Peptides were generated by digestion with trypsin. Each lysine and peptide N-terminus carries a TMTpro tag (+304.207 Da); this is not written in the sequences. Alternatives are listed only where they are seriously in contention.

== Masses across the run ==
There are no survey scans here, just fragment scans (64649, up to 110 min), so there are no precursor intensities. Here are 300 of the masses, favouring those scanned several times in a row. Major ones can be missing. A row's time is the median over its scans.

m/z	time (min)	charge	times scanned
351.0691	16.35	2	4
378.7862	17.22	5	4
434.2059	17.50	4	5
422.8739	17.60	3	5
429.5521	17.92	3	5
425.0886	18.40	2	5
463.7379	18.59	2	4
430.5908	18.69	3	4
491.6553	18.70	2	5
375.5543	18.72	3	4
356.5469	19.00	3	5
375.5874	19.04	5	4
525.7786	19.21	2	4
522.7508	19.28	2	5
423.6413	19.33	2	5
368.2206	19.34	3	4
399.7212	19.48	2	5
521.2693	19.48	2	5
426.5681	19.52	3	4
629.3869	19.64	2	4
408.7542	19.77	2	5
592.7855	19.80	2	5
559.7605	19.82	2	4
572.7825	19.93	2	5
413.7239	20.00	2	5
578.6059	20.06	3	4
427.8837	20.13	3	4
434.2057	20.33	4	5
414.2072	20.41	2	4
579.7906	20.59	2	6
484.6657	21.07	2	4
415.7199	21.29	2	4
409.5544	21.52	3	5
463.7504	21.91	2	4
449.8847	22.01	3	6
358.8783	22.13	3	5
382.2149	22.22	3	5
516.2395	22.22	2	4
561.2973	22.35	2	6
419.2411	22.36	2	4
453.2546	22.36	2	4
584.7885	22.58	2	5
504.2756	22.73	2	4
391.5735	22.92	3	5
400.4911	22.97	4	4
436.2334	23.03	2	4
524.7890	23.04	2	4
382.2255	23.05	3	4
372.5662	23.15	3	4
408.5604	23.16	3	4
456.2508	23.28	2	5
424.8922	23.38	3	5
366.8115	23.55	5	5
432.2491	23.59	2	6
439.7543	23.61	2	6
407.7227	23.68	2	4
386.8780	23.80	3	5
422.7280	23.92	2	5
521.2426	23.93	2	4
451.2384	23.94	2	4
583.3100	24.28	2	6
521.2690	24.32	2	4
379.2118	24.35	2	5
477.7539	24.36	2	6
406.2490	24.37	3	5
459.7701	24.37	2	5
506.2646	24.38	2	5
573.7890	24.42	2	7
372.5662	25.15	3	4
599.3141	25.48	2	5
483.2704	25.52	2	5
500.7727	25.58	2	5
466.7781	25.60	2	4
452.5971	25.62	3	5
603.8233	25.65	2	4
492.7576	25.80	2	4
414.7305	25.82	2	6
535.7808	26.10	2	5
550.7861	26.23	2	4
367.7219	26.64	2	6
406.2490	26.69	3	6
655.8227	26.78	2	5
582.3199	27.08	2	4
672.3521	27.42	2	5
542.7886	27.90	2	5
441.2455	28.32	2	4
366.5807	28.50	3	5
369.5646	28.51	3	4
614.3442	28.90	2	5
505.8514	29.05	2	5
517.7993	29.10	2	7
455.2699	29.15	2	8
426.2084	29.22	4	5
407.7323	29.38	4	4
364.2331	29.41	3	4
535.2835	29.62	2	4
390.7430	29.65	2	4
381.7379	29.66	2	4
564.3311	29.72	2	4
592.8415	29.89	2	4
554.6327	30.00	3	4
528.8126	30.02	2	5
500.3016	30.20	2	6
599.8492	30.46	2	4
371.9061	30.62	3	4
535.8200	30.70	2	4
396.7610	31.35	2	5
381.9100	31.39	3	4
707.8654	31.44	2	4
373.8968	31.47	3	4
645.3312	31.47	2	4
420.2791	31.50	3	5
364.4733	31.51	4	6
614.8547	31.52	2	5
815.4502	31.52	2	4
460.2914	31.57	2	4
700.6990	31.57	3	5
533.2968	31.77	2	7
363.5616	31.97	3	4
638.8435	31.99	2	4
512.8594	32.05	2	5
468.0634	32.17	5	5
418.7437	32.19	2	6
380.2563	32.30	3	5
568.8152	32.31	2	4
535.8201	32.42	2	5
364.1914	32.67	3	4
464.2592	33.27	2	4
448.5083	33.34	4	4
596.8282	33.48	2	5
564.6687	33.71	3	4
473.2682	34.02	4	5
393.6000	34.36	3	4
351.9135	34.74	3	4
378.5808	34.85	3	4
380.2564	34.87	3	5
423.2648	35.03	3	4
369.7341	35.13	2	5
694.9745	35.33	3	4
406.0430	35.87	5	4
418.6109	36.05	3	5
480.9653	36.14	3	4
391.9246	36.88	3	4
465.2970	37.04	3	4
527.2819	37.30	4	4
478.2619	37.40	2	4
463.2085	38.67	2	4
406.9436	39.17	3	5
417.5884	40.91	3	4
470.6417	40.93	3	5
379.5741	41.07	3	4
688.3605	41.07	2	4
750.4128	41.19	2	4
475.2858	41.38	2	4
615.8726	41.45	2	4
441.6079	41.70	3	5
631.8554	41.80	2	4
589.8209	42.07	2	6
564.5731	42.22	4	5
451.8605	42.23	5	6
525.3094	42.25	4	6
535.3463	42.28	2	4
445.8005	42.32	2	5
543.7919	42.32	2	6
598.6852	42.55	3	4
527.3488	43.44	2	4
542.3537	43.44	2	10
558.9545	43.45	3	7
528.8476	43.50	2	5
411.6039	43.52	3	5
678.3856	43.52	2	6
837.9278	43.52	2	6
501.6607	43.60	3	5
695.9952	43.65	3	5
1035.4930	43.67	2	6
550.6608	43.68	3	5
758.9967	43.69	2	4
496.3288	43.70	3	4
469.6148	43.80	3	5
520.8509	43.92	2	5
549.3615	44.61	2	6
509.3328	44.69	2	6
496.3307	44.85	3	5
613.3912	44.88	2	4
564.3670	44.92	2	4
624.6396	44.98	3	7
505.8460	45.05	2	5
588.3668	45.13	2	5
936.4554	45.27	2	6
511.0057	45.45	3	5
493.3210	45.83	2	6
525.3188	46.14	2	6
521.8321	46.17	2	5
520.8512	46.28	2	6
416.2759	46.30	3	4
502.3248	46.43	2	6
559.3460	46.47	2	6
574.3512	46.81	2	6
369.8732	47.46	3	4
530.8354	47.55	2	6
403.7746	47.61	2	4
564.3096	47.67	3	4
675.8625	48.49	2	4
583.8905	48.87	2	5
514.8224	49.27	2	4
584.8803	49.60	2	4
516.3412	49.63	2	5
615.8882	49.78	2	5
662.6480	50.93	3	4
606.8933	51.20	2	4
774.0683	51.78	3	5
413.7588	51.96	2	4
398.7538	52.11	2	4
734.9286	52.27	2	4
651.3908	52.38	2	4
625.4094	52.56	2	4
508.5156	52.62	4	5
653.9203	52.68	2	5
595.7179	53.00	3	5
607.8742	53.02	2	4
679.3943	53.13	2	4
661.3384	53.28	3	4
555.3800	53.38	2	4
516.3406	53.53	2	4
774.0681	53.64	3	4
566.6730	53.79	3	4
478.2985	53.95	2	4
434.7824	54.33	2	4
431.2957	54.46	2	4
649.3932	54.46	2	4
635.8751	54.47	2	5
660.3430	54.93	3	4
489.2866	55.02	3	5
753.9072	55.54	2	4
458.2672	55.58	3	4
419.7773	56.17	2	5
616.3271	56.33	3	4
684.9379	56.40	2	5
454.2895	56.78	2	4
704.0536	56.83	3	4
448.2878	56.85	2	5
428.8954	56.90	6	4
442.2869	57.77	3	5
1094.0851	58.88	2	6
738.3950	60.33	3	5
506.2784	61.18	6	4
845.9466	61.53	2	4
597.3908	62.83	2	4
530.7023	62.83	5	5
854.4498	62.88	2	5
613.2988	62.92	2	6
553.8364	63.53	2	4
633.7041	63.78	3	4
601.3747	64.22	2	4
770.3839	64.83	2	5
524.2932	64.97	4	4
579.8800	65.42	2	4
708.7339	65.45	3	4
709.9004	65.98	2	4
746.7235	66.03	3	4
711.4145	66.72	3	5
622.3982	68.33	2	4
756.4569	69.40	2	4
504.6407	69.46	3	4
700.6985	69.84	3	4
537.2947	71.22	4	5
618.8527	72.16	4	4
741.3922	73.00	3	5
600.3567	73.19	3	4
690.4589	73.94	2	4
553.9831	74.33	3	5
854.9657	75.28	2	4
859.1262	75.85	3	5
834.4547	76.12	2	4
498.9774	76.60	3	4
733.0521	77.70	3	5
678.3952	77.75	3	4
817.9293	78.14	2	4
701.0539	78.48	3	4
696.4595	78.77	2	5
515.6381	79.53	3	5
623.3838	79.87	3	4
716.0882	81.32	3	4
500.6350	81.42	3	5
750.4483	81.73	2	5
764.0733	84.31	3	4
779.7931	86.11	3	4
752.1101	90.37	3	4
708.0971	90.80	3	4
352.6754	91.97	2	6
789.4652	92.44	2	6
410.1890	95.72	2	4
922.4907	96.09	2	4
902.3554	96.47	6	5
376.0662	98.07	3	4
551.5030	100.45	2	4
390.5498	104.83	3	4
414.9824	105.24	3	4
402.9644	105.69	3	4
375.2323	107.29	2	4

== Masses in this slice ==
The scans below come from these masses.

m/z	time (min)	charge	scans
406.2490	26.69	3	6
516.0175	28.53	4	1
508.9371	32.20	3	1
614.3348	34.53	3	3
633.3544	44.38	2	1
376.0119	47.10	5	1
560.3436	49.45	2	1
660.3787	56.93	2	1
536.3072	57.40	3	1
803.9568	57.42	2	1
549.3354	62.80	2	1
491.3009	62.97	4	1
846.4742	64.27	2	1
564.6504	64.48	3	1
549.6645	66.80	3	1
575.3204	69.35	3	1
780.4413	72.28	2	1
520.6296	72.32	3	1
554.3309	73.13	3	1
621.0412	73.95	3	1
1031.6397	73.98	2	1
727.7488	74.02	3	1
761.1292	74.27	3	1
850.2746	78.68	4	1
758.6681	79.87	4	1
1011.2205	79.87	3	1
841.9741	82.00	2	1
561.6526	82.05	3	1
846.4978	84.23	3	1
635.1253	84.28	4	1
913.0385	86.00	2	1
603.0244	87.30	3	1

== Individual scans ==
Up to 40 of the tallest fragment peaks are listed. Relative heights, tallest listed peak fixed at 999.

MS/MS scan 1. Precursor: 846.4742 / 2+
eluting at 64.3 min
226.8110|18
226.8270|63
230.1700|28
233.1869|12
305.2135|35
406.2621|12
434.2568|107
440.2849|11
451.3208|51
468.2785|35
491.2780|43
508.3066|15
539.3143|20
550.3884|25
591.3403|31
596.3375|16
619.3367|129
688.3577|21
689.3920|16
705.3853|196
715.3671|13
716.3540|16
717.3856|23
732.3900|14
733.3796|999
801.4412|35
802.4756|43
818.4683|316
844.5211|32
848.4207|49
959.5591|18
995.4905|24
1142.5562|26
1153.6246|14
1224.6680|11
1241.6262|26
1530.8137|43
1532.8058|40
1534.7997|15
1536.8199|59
Possible identities:
#1 YAGHDFFVK, probable
Peak annotations:
451.3208 → y1
550.3884 → y2
844.5211 → y4
959.5591 → y5
1153.6246 → y7
1224.6680 → y8
468.2785 → b1
539.3143 → b2
596.3375 → b3
848.4207 → b5
995.4905 → b6
1142.5562 → b7
1241.6262 → b8
440.2849 → a1
305.2135 → cleaved tag

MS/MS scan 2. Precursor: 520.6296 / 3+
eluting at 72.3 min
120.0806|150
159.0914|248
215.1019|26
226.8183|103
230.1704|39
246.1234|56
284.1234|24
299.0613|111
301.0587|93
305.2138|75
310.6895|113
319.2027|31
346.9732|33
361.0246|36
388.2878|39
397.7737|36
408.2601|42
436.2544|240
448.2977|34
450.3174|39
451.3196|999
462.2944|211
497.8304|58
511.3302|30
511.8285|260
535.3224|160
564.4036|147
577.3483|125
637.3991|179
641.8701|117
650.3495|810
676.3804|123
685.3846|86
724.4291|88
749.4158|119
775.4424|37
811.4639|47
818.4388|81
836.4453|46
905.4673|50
Possible identities:
#1 MVDVSSWK, confident
Peak annotations:
451.3196 → y1
637.3991 → y2
319.2027 → y2^2+
724.4291 → y3
811.4639 → y4
436.2544 → b1
535.3224 → b2
650.3495 → b3
749.4158 → b4
836.4453 → b5
310.6895 → y2-NH3^2+
818.4388 → b5-H2O
905.4673 → b6-H2O
408.2601 → a1
215.1019 → internal-VD
159.0914 → imm(W)
305.2138 → cleaved tag

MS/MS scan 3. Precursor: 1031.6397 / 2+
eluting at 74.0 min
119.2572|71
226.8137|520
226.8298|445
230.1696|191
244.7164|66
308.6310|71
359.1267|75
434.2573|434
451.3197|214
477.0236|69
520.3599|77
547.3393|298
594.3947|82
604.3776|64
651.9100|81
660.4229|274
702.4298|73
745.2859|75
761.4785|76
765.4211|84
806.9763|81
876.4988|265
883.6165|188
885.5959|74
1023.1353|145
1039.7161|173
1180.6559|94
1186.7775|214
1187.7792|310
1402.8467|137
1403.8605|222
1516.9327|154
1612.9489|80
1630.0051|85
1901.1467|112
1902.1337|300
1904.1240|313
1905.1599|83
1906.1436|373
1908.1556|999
Possible identities:
#1 ELITDFGVKK, confident
Peak annotations:
451.3197 → y1
883.6165 → y2
1039.7161 → y4
1186.7775 → y5
1402.8467 → y7
434.2573 → b1
547.3393 → b2
660.4229 → b3
761.4785 → b4
876.4988 → b5
1023.1353 → precursor-NH3^2+
1187.7792 → y5 isotope
1403.8605 → y7 isotope

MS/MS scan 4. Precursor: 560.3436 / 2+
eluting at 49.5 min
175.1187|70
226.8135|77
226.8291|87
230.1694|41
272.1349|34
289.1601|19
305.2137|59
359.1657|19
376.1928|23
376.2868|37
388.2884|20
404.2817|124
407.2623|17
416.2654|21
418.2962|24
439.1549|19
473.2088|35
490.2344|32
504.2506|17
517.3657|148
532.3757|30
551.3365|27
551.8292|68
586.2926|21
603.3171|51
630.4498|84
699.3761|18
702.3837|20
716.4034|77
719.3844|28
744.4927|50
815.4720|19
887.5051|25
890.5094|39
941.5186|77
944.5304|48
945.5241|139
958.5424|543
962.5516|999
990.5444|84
Possible identities:
#1 VLLNSNR, confident
Peak annotations:
175.1187 → y1
289.1601 → y2
376.1928 → y3
490.2344 → y4
603.3171 → y5
716.4034 → y6
404.2817 → b1
517.3657 → b2
630.4498 → b3
744.4927 → b4
272.1349 → y2-NH3
359.1657 → y3-NH3
473.2088 → y4-NH3
586.2926 → y5-NH3
699.3761 → y6-NH3
376.2868 → a1
551.3365 → precursor-H2O^2+
551.8292 → precursor-NH3^2+
305.2137 → cleaved tag

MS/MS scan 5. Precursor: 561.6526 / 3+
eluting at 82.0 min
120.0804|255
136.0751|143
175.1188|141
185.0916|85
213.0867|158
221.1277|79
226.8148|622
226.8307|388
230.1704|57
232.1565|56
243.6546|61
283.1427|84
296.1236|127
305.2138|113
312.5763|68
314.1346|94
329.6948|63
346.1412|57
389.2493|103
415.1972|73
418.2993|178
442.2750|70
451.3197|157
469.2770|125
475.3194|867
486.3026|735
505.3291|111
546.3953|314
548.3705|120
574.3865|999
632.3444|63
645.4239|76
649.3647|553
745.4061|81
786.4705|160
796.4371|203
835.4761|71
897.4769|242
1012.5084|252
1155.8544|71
Possible identities:
#1 LGVPDTFYPTLR, confident
Peak annotations:
175.1188 → y1
389.2493 → y3
486.3026 → y4
243.6546 → y4^2+
649.3647 → y5
796.4371 → y6
897.4769 → y7
1012.5084 → y8
418.2993 → b1
475.3194 → b2
574.3865 → b3
786.4705 → b5
469.2770 → y4-NH3
632.3444 → y5-NH3
546.3953 → a3
185.0916 → internal-PD-CO
213.0867 → internal-PD
296.1236 → internal-PDT-H2O
314.1346 → internal-PDT
120.0804 → imm(F)
136.0751 → imm(Y)
305.2138 → cleaved tag

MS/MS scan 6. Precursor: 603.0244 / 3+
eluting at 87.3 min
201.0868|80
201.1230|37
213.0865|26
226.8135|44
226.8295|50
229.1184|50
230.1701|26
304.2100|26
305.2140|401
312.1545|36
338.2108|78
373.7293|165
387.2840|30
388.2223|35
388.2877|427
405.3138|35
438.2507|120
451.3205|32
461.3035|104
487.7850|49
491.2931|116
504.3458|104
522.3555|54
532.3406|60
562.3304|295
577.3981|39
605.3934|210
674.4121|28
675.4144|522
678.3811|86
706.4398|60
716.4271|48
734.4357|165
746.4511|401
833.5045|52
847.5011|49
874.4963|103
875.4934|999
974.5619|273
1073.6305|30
Possible identities:
#1 WALAEVVET[-18.0106]AK, probable
Peak annotations:
451.3205 → y1
522.3555 → y2
605.3934 → y3
734.4357 → y4
833.5045 → y5
491.2931 → b1
562.3304 → b2
675.4144 → b3
746.4511 → b4
875.4934 → b5
974.5619 → b6
1073.6305 → b7
504.3458 → y2-H2O
716.4271 → y4-H2O
847.5011 → a5
201.0868 → internal-AE
201.1230 → internal-EV-CO
213.0865 → internal-ET[-18.0106]
229.1184 → internal-EV
312.1545 → internal-VET[-18.0106]
305.2140 → cleaved tag

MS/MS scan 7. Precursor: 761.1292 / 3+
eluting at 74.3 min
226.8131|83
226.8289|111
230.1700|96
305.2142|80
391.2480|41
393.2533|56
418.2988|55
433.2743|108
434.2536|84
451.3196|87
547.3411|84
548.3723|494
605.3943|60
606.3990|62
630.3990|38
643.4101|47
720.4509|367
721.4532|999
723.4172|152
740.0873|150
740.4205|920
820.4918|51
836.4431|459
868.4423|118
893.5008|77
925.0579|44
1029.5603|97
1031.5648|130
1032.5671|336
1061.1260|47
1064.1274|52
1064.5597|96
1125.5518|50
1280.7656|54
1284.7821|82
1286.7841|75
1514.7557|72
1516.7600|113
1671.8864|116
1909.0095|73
Possible identities:
#1 QPLPVLEGMKEK, probable
Peak annotations:
451.3196 → y1
925.0579 → y11^2+
433.2743 → b1
643.4101 → b3
305.2142 → cleaved tag

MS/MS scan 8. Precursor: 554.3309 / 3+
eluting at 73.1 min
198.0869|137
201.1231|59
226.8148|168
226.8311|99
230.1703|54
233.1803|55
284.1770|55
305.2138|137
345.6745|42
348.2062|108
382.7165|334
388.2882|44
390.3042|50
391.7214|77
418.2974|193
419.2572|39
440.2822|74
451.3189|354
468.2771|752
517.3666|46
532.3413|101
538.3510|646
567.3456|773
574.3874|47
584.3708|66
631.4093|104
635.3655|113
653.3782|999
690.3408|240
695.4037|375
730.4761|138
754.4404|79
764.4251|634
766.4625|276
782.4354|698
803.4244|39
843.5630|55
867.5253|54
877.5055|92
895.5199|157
Possible identities:
#1 YVQSLIDSK, confident
Peak annotations:
451.3189 → y1
538.3510 → y2
653.3782 → y3
766.4625 → y4
468.2771 → b1
567.3456 → b2
695.4037 → b3
782.4354 → b4
895.5199 → b5
635.3655 → y3-H2O
764.4251 → b4-H2O
877.5055 → b5-H2O
754.4404 → a4
867.5253 → a5
201.1231 → internal-SL
305.2138 → cleaved tag

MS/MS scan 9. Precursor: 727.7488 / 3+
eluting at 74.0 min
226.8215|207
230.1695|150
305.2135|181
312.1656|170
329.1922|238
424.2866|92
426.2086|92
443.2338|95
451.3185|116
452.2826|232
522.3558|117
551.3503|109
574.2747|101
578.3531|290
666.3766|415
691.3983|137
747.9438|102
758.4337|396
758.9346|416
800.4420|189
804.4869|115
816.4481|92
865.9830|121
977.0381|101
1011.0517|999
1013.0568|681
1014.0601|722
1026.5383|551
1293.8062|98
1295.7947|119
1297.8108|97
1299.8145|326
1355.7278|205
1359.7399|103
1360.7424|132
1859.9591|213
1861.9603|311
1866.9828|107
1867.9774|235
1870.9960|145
Possible identities:
#1 FVDGKPELLMNPGR, confident
Peak annotations:
329.1922 → y3
443.2338 → y4
574.2747 → y5
800.4420 → y7
1026.5383 → y9
758.4337 → y11^2+
452.2826 → b1
551.3503 → b2
666.3766 → b3
578.3531 → b5^2+
691.3983 → b7^2+
747.9438 → b8^2+
804.4869 → b9^2+
312.1656 → y3-NH3
426.2086 → y4-NH3
424.2866 → a1
305.2135 → cleaved tag
758.9346 → y11^2+ isotope

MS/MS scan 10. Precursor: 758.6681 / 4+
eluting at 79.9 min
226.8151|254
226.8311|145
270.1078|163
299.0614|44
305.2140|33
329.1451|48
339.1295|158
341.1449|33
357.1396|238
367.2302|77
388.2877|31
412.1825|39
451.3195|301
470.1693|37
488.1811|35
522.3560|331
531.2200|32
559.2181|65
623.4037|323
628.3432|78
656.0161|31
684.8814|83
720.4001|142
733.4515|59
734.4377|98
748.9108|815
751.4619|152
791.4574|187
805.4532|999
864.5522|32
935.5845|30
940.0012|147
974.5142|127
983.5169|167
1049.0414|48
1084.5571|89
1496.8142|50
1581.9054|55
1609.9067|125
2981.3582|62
Possible identities:
#1 TGRPTYQFLAGIPGDSMAIQTAK, confident
Peak annotations:
451.3195 → y1
522.3560 → y2
623.4037 → y3
751.4619 → y4
864.5522 → y5
935.5845 → y6
628.3432 → b8^2+
684.8814 → b9^2+
720.4001 → b10^2+
1496.8142 → b11
748.9108 → b11^2+
1609.9067 → b12
805.4532 → b12^2+
940.0012 → b15^2+
983.5169 → b16^2+
1049.0414 → b17^2+
1084.5571 → b18^2+
733.4515 → y4-H2O
734.4377 → y4-NH3
367.2302 → y4-H2O^2+
974.5142 → b16-H2O^2+
1581.9054 → a12
270.1078 → internal-PGD
357.1396 → internal-PGDS
488.1811 → internal-PGDSM
559.2181 → internal-PGDSMA
305.2140 → cleaved tag

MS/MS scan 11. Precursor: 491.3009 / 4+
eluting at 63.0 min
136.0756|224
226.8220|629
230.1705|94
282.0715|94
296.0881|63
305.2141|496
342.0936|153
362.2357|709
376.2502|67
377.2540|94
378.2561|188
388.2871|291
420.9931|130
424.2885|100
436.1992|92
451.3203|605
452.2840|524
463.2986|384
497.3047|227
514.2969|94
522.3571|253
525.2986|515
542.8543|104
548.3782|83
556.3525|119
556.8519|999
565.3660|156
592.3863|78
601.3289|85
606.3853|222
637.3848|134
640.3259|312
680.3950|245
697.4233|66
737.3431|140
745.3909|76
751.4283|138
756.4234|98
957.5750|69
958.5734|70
Possible identities:
#1 FIDKVNDAK, confident
Peak annotations:
451.3203 → y1
522.3571 → y2
637.3848 → y3
751.4283 → y4
452.2840 → b1
565.3660 → b2
680.3950 → b3
556.8519 → b4^2+
606.3853 → b5^2+
424.2885 → a1
305.2141 → cleaved tag

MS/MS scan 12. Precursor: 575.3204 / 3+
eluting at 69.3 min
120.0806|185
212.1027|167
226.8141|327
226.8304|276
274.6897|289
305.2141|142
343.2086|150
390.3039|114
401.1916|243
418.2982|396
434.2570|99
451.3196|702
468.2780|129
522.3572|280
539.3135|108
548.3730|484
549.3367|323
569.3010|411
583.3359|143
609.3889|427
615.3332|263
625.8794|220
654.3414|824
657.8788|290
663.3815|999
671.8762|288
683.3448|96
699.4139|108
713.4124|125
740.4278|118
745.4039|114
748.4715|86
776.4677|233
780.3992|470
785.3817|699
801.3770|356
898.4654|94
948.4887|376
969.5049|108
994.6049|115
Possible identities:
#1 LMNLPAPNPEAPR, confident
Peak annotations:
343.2086 → y3
569.3010 → y5
683.3448 → y6
780.3992 → y7
948.4887 → y9
418.2982 → b1
549.3367 → b2
663.3815 → b3
776.4677 → b4
390.3039 → a1
748.4715 → a4
305.2141 → cleaved tag
Looks chimeric with: YADMLAM[+15.9949]SAK, 3+, precursor 575.64. Ions: y1 451.3196, y2 522.3572, b2 539.3135, y3 609.3889, b3 654.3414, b4 785.3817, b5 898.4654, b6 969.5049

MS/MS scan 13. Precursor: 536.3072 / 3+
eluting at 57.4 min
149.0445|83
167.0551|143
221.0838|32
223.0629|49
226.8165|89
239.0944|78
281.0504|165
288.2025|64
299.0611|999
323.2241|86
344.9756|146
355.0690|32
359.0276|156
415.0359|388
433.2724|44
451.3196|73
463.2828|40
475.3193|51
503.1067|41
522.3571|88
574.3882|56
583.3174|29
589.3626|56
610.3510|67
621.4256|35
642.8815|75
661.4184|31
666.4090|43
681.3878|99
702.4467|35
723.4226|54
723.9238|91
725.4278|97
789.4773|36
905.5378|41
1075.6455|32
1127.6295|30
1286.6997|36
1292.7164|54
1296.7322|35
Possible identities:
#1 ASFAPYNTK, probable
Peak annotations:
451.3196 → y1
666.4090 → y3
463.2828 → b2
610.3510 → b3
681.3878 → b4

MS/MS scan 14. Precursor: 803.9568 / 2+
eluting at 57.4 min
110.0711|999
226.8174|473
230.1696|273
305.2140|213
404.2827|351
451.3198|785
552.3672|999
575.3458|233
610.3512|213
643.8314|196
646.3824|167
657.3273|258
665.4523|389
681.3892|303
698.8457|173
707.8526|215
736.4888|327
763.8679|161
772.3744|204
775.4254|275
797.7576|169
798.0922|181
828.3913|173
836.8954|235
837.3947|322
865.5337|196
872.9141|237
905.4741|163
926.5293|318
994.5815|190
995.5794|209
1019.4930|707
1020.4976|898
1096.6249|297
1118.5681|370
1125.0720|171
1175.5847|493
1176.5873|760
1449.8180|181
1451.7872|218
The same neutral mass as scan 13, in a different charge state and at about the same time. The peaks in common include scan 13's b3, b4 and y1.
Possible identities:
#1 ASFAPYNTK, confident
Peak annotations:
451.3198 → y1
552.3672 → y2
926.5293 → y5
610.3512 → b3
681.3892 → b4
305.2140 → cleaved tag

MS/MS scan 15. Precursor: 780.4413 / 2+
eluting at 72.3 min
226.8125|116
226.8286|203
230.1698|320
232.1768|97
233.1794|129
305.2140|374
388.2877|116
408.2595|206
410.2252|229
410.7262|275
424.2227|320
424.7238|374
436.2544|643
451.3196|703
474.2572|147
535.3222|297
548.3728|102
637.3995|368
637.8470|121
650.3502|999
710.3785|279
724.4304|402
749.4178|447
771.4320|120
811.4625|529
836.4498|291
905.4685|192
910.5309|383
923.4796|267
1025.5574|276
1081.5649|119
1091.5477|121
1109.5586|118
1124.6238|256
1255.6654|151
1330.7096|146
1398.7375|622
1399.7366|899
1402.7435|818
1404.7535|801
The same neutral mass as scan 2, in a different charge state and at about the same time. Recurring here: scan 2's b2, b3, b4, b5, y1, y2, y3 and y4.
Possible identities:
#1 MVDVSSWK, confident
Peak annotations:
451.3196 → y1
637.3995 → y2
724.4304 → y3
811.4625 → y4
910.5309 → y5
1025.5574 → y6
1124.6238 → y7
436.2544 → b1
535.3222 → b2
650.3502 → b3
749.4178 → b4
836.4498 → b5
923.4796 → b6
1109.5586 → b7
905.4685 → b6-H2O
1091.5477 → b7-H2O
408.2595 → a1
1081.5649 → a7
771.4320 → precursor-H2O^2+
305.2140 → cleaved tag

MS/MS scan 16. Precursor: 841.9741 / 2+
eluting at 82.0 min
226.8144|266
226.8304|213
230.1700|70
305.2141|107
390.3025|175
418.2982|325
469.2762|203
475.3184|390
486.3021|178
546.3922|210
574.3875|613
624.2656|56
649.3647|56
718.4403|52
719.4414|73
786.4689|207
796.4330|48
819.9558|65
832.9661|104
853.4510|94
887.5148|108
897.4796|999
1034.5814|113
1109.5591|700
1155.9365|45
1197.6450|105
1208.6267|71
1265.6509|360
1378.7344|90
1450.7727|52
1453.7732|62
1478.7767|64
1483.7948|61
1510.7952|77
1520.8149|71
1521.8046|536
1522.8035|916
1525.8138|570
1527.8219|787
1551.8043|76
The same neutral mass as scan 5, in a different charge state and at about the same time. The peaks in common include that scan's b1, b2, b3, b5, y4, y5, y6 and y7.
Possible identities:
#1 LGVPDTFYPTLR, confident
Peak annotations:
486.3021 → y4
649.3647 → y5
796.4330 → y6
897.4796 → y7
1109.5591 → y9
1208.6267 → y10
1265.6509 → y11
418.2982 → b1
475.3184 → b2
574.3875 → b3
786.4689 → b5
887.5148 → b6
1034.5814 → b7
1197.6450 → b8
469.2762 → y4-NH3
390.3025 → a1
546.3922 → a3
832.9661 → precursor-H2O^2+
624.2656 → internal-PDTFY
305.2141 → cleaved tag

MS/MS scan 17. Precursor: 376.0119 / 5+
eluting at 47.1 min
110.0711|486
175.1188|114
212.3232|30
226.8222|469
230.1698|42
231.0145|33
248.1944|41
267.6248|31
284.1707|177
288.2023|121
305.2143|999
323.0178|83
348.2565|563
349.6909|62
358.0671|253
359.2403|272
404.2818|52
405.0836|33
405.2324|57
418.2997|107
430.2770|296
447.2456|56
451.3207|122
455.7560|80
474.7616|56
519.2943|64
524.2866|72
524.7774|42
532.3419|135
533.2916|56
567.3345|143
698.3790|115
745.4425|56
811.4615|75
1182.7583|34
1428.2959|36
Possible identities:
#1 LNHSATHLMHAALR, confident
Peak annotations:
175.1188 → y1
288.2023 → y2
359.2403 → y3
430.2770 → y4
567.3345 → y5
284.1707 → y5^2+
698.3790 → y6
349.6909 → y6^2+
811.4615 → y7
474.7616 → y8^2+
418.2997 → b1
532.3419 → b2
533.2916 → b7^2+
405.2324 → b5-H2O^2+
455.7560 → b6-H2O^2+
524.2866 → b7-H2O^2+
524.7774 → b7-NH3^2+
110.0711 → imm(H)
305.2143 → cleaved tag

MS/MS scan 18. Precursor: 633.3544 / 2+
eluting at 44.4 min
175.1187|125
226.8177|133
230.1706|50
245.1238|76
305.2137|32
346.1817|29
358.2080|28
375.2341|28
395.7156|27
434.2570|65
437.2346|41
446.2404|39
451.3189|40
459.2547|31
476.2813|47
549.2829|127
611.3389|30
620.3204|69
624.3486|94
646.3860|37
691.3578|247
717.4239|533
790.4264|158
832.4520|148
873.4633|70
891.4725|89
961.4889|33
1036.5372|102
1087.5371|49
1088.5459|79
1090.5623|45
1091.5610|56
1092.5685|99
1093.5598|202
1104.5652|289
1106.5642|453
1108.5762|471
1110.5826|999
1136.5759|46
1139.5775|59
Possible identities:
#1 EDAAVTLSR, confident
Peak annotations:
175.1187 → y1
375.2341 → y3
476.2813 → y4
646.3860 → y6
717.4239 → y7
832.4520 → y8
434.2570 → b1
549.2829 → b2
620.3204 → b3
691.3578 → b4
790.4264 → b5
891.4725 → b6
245.1238 → y2-NH3
358.2080 → y3-NH3
459.2547 → y4-NH3
873.4633 → b6-H2O
624.3486 → precursor-H2O^2+
305.2137 → cleaved tag

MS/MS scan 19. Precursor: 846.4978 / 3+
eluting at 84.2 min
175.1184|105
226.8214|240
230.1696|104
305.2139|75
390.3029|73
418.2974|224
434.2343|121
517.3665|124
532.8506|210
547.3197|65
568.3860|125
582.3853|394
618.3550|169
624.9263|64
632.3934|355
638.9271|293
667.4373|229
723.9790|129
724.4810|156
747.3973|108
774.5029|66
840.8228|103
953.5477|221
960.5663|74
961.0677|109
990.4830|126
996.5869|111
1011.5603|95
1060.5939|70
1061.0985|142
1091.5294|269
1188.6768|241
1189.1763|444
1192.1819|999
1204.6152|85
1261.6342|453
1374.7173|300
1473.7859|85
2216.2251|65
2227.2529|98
Possible identities:
#1 LVDKVIGITNEEAISTAR, confident
Peak annotations:
175.1184 → y1
434.2343 → y4
547.3197 → y5
618.3550 → y6
747.3973 → y7
990.4830 → y9
1091.5294 → y10
1204.6152 → y11
1261.6342 → y12
1374.7173 → y13
1473.7859 → y14
953.5477 → y15^2+
1060.5939 → y17^2+
418.2974 → b1
517.3665 → b2
632.3934 → b3
532.8506 → b4^2+
582.3853 → b5^2+
638.9271 → b6^2+
667.4373 → b7^2+
723.9790 → b8^2+
774.5029 → b9^2+
960.5663 → b12^2+
390.3029 → a1
840.8228 → precursor-NH3^3+
305.2139 → cleaved tag
724.4810 → b8^2+ isotope
961.0677 → b12^2+ isotope
1061.0985 → y17^2+ isotope

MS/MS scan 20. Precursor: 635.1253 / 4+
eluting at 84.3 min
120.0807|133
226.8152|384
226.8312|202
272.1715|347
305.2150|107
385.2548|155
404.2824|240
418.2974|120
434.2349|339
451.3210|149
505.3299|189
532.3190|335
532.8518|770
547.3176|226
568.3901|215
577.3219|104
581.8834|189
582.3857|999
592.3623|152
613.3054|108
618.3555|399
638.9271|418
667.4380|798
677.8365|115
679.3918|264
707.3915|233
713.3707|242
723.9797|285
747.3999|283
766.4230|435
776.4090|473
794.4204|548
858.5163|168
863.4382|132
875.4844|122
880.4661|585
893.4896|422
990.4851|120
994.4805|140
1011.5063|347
The same neutral mass as scan 19, in a different charge state and at about the same time. The peaks in common include that scan's b6^2+, b7^2+, b8^2+, y4, y5, y6, y7 and y9.
Possible identities:
#1 LVDKVIGITNEEAISTAR, confident
Peak annotations:
434.2349 → y4
547.3176 → y5
618.3555 → y6
747.3999 → y7
990.4851 → y9
418.2974 → b1
532.8518 → b4^2+
582.3857 → b5^2+
638.9271 → b6^2+
667.4380 → b7^2+
723.9797 → b8^2+
305.2150 → cleaved tag

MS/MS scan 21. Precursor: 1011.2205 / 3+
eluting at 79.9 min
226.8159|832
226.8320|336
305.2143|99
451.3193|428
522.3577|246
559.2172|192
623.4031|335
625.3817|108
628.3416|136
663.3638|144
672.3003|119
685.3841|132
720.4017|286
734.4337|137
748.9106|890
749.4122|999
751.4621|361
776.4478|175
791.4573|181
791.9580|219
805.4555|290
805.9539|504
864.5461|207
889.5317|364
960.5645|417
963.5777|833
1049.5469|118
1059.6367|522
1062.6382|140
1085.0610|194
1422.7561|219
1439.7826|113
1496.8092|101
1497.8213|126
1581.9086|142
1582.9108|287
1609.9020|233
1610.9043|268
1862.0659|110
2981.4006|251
The same neutral mass as scan 10, at another charge and at about the same time. Shared peaks include scan 10's b11^2+, b12, b12^2+, y1, y2, y3, y4 and y5.
Possible identities:
#1 TGRPTYQFLAGIPGDSMAIQTAK, probable
Peak annotations:
451.3193 → y1
522.3577 → y2
623.4031 → y3
751.4621 → y4
864.5461 → y5
1422.7561 → y11
628.3416 → b8^2+
1439.7826 → b10
720.4017 → b10^2+
1496.8092 → b11
748.9106 → b11^2+
1609.9020 → b12
805.4555 → b12^2+
734.4337 → y4-NH3
1581.9086 → a12
559.2172 → internal-PGDSMA
305.2143 → cleaved tag
749.4122 → b11^2+ isotope
805.9539 → b12^2+ isotope
1497.8213 → b11 isotope
1610.9043 → b12 isotope

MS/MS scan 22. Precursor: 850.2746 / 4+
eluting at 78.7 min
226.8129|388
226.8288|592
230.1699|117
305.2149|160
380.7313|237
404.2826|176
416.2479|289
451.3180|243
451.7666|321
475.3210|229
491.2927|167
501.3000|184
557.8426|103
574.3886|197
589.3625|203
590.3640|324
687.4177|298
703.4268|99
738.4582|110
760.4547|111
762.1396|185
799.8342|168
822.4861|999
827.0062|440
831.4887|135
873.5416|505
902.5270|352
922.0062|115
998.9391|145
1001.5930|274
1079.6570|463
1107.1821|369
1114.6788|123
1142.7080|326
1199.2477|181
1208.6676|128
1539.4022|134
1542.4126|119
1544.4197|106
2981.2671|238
Possible identities:
#1 VAVEGAAVIAGAKPTEIESLKK, confident
Peak annotations:
451.3180 → y1
827.0062 → y9^2+
1107.1821 → y12^2+
738.4582 → y12^3+
1142.7080 → y13^2+
762.1396 → y13^3+
1199.2477 → y14^2+
799.8342 → y14^3+
998.9391 → y21^3+
404.2826 → b1
475.3210 → b2
574.3886 → b3
703.4268 → b4
760.4547 → b5
831.4887 → b6
902.5270 → b7
1001.5930 → b8
1114.6788 → b9
873.5416 → b13^2+
305.2149 → cleaved tag

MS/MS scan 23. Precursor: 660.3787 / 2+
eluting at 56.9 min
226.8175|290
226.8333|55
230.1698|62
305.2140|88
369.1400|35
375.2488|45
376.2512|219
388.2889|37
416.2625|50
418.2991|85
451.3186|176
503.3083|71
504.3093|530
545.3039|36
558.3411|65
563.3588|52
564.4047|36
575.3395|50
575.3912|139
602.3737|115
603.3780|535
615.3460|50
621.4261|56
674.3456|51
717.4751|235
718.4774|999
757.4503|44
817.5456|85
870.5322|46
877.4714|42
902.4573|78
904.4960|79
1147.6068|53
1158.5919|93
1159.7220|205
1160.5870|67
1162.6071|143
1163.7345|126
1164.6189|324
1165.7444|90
Possible identities:
#1 IVEEELQR, probable
Peak annotations:
416.2625 → y3
545.3039 → y4
674.3456 → y5
902.4573 → y7
418.2991 → b1
904.4960 → b5
305.2140 → cleaved tag
Looks chimeric with: AQVPGLK, 2+, precursor 660.93. Ions: y1 451.3186, b2 504.3093, y2 564.4047, b3 603.3780, y3 621.4261, y4 718.4774, b5 757.4503, y5 817.5456, b6 870.5322

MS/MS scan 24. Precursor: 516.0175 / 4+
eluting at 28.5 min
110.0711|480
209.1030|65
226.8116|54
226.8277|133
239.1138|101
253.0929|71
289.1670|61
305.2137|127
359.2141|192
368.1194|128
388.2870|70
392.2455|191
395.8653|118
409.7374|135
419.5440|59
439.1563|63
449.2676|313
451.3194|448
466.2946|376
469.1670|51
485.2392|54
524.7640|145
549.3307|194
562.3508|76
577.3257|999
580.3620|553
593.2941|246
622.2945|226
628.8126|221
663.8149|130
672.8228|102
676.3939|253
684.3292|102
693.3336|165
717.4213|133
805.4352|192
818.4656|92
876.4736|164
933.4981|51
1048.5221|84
Possible identities:
#1 SGQVEAHDDTHEK, confident
Peak annotations:
451.3194 → y1
580.3620 → y2
717.4213 → y3
359.2141 → y3^2+
818.4656 → y4
409.7374 → y4^2+
933.4981 → y5
1048.5221 → y6
524.7640 → y6^2+
593.2941 → y7^2+
395.8653 → y7^3+
628.8126 → y8^2+
419.5440 → y8^3+
693.3336 → y9^2+
392.2455 → b1
449.2676 → b2
577.3257 → b3
676.3939 → b4
805.4352 → b5
876.4736 → b6
622.2945 → b9^2+
672.8228 → b10^2+
562.3508 → y2-H2O
684.3292 → y9-H2O^2+
663.8149 → b10-H2O^2+
549.3307 → a3
209.1030 → internal-AH
239.1138 → internal-TH
253.0929 → internal-HD
368.1194 → internal-HDD
439.1563 → internal-AHDD
469.1670 → internal-HDDT
110.0711 → imm(H)
305.2137 → cleaved tag

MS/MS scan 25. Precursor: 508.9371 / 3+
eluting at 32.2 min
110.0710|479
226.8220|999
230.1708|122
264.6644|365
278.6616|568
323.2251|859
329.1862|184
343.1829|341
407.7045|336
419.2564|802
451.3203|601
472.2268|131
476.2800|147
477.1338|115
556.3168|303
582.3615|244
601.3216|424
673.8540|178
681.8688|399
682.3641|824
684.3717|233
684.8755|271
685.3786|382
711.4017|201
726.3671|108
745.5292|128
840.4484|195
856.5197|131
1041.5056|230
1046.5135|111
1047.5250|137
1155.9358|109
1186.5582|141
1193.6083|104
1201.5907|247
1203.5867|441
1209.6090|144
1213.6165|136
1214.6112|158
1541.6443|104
Possible identities:
#1 NHEEEMK, confident
Peak annotations:
451.3203 → y1
582.3615 → y2
711.4017 → y3
840.4484 → y4
419.2564 → b1
556.3168 → b2
278.6616 → b2^2+
343.1829 → b3^2+
407.7045 → b4^2+
472.2268 → b5^2+
110.0710 → imm(H)

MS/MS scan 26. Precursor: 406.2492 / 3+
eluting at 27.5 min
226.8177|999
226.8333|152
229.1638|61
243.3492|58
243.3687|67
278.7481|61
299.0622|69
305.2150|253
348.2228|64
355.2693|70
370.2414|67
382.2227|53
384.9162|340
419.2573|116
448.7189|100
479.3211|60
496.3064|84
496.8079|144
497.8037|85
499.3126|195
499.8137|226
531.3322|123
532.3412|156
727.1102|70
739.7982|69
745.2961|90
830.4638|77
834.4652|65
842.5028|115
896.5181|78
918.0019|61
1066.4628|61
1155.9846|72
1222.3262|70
Possible identities: unidentified

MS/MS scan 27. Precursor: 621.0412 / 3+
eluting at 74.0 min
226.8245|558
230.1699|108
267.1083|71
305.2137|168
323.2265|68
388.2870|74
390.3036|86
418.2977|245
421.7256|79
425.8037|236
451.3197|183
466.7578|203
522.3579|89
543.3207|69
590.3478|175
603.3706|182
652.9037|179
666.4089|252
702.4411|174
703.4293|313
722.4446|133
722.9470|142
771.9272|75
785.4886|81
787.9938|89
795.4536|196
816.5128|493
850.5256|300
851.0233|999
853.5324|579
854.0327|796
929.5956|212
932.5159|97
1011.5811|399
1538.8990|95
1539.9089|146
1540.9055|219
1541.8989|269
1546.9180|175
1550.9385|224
Possible identities:
#1 LGDLLIHEGSAK, confident
Peak annotations:
451.3197 → y1
522.3579 → y2
666.4089 → y4
795.4536 → y5
932.5159 → y6
466.7578 → y6^2+
418.2977 → b1
590.3478 → b3
703.4293 → b4
816.5128 → b5
929.5956 → b6
390.3036 → a1
305.2137 → cleaved tag

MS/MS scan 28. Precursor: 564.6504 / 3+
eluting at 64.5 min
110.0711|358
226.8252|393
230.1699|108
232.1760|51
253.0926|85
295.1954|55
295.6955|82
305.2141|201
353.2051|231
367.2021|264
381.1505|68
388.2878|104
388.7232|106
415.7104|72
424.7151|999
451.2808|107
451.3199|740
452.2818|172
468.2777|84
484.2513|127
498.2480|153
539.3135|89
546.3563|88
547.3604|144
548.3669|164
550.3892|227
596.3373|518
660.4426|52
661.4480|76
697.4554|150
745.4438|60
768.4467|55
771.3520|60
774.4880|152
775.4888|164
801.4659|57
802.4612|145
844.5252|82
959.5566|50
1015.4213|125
Same neutral mass as scan 1, in a different charge state and at about the same time. The peaks in common include scan 1's b1, b2, b3, y1, y2, y4 and y5.
Possible identities:
#1 YAGHDFFVK, confident
Peak annotations:
451.3199 → y1
550.3892 → y2
697.4554 → y3
844.5252 → y4
959.5566 → y5
468.2777 → b1
539.3135 → b2
596.3373 → b3
367.2021 → b4^2+
424.7151 → b5^2+
498.2480 → b6^2+
415.7104 → b5-H2O^2+
253.0926 → internal-HD
381.1505 → internal-AGHD
110.0711 → imm(H)
305.2141 → cleaved tag

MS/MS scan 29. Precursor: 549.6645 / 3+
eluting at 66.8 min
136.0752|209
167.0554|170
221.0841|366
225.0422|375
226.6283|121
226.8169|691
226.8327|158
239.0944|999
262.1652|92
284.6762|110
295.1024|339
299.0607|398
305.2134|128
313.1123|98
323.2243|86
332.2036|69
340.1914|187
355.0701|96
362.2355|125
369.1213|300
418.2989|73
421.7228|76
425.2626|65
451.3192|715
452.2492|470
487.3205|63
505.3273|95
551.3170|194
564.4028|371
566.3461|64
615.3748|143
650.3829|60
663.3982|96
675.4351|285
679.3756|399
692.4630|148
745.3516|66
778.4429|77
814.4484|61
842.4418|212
Possible identities:
#1 M[+15.9949]VQYLQIK, confident
Peak annotations:
451.3192 → y1
564.4028 → y2
692.4630 → y3
452.2492 → b1
551.3170 → b2
679.3756 → b3
842.4418 → b4
675.4351 → y3-NH3
487.3205 → b2-CH4SO
615.3748 → b3-CH4SO
778.4429 → b4-CH4SO
814.4484 → a4
136.0752 → imm(Y)
305.2134 → cleaved tag

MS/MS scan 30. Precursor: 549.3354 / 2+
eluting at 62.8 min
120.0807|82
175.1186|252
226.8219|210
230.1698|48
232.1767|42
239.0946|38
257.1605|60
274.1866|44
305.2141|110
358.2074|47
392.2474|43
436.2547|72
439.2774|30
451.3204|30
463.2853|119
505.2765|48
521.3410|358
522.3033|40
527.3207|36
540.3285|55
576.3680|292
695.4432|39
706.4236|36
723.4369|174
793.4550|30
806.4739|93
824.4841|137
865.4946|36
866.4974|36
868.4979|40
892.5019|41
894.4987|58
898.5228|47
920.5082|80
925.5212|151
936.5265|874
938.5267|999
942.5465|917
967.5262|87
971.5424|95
Possible identities:
#1 SALFTVR, confident
Peak annotations:
175.1186 → y1
274.1866 → y2
522.3033 → y4
706.4236 → y6
392.2474 → b1
463.2853 → b2
576.3680 → b3
723.4369 → b4
824.4841 → b5
257.1605 → y2-NH3
358.2074 → y3-NH3
505.2765 → y4-NH3
806.4739 → b5-H2O
695.4432 → a4
540.3285 → precursor-H2O^2+
120.0807 → imm(F)
305.2141 → cleaved tag

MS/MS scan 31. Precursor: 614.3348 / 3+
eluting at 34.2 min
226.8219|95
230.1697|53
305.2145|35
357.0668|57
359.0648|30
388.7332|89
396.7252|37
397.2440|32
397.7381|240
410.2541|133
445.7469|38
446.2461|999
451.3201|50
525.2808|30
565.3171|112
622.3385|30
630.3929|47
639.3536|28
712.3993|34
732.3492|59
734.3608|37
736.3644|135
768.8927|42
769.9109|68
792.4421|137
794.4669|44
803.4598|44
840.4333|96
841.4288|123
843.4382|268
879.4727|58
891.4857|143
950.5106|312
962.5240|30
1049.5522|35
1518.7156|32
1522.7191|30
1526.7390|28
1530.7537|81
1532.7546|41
Possible identities:
#1 SRVEN[+0.9840]ASPKDE, likely
Peak annotations:
792.4421 → y4
396.7252 → y4^2+
879.4727 → y5
950.5106 → y6
388.7332 → b4^2+
891.4857 → b5
446.2461 → b5^2+
962.5240 → b6
1049.5522 → b7
525.2808 → b7^2+
630.3929 → b3-NH3
305.2145 → cleaved tag

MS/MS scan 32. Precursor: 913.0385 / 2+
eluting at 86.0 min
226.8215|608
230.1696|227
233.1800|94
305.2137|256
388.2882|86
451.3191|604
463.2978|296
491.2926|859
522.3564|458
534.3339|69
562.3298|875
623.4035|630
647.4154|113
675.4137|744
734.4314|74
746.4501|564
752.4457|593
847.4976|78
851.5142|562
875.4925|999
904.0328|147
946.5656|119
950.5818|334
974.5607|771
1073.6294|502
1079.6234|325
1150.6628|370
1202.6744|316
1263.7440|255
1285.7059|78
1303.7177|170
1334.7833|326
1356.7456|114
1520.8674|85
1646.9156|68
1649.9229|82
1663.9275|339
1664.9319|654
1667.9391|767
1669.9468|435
Compared with scan 6, this peptide measures about 18.01 Da heavier. The peaks in common include that scan's b2, b3, b4, b5, b6, b7, y1 and y2. Moved by the same mass: that scan's y3 to 623.4035, y4 to 752.4457, y5 to 851.5142.
Possible identities:
#1 WALAEVVETAK, confident
Peak annotations:
451.3191 → y1
522.3564 → y2
623.4035 → y3
752.4457 → y4
851.5142 → y5
950.5818 → y6
1079.6234 → y7
1150.6628 → y8
1263.7440 → y9
1334.7833 → y10
491.2926 → b1
562.3298 → b2
675.4137 → b3
746.4501 → b4
875.4925 → b5
974.5607 → b6
1073.6294 → b7
1202.6744 → b8
1303.7177 → b9
734.4314 → y4-H2O
1285.7059 → b9-H2O
1356.7456 → b10-H2O
463.2978 → a1
534.3339 → a2
647.4154 → a3
847.4976 → a5
946.5656 → a6
904.0328 → precursor-H2O^2+
305.2137 → cleaved tag

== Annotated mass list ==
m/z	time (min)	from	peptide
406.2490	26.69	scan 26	unlabelled
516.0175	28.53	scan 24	SGQVEAHDDTHEK
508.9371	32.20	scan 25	NHEEEMK
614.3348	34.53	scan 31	SRVEN[+0.9840]ASPKDE (uncertain)
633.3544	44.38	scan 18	EDAAVTLSR
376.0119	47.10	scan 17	LNHSATHLMHAALR
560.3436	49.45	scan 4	VLLNSNR
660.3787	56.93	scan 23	IVEEELQR
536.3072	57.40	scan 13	ASFAPYNTK
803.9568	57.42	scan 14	ASFAPYNTK
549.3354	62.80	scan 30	SALFTVR
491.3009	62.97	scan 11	FIDKVNDAK
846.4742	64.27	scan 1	YAGHDFFVK
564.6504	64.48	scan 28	YAGHDFFVK
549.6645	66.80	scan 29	M[+15.9949]VQYLQIK
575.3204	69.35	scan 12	LMNLPAPNPEAPR
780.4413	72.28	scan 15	MVDVSSWK
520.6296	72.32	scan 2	MVDVSSWK
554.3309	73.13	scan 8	YVQSLIDSK
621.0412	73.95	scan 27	LGDLLIHEGSAK
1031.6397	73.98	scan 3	ELITDFGVKK
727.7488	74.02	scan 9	FVDGKPELLMNPGR
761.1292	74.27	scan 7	QPLPVLEGMKEK
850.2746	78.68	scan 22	VAVEGAAVIAGAKPTEIESLKK
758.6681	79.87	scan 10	TGRPTYQFLAGIPGDSMAIQTAK
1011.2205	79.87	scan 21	TGRPTYQFLAGIPGDSMAIQTAK
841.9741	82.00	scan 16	LGVPDTFYPTLR
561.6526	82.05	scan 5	LGVPDTFYPTLR
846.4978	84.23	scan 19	LVDKVIGITNEEAISTAR
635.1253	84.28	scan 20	LVDKVIGITNEEAISTAR
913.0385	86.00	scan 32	WALAEVVETAK
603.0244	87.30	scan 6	WALAEVVET[-18.0106]AK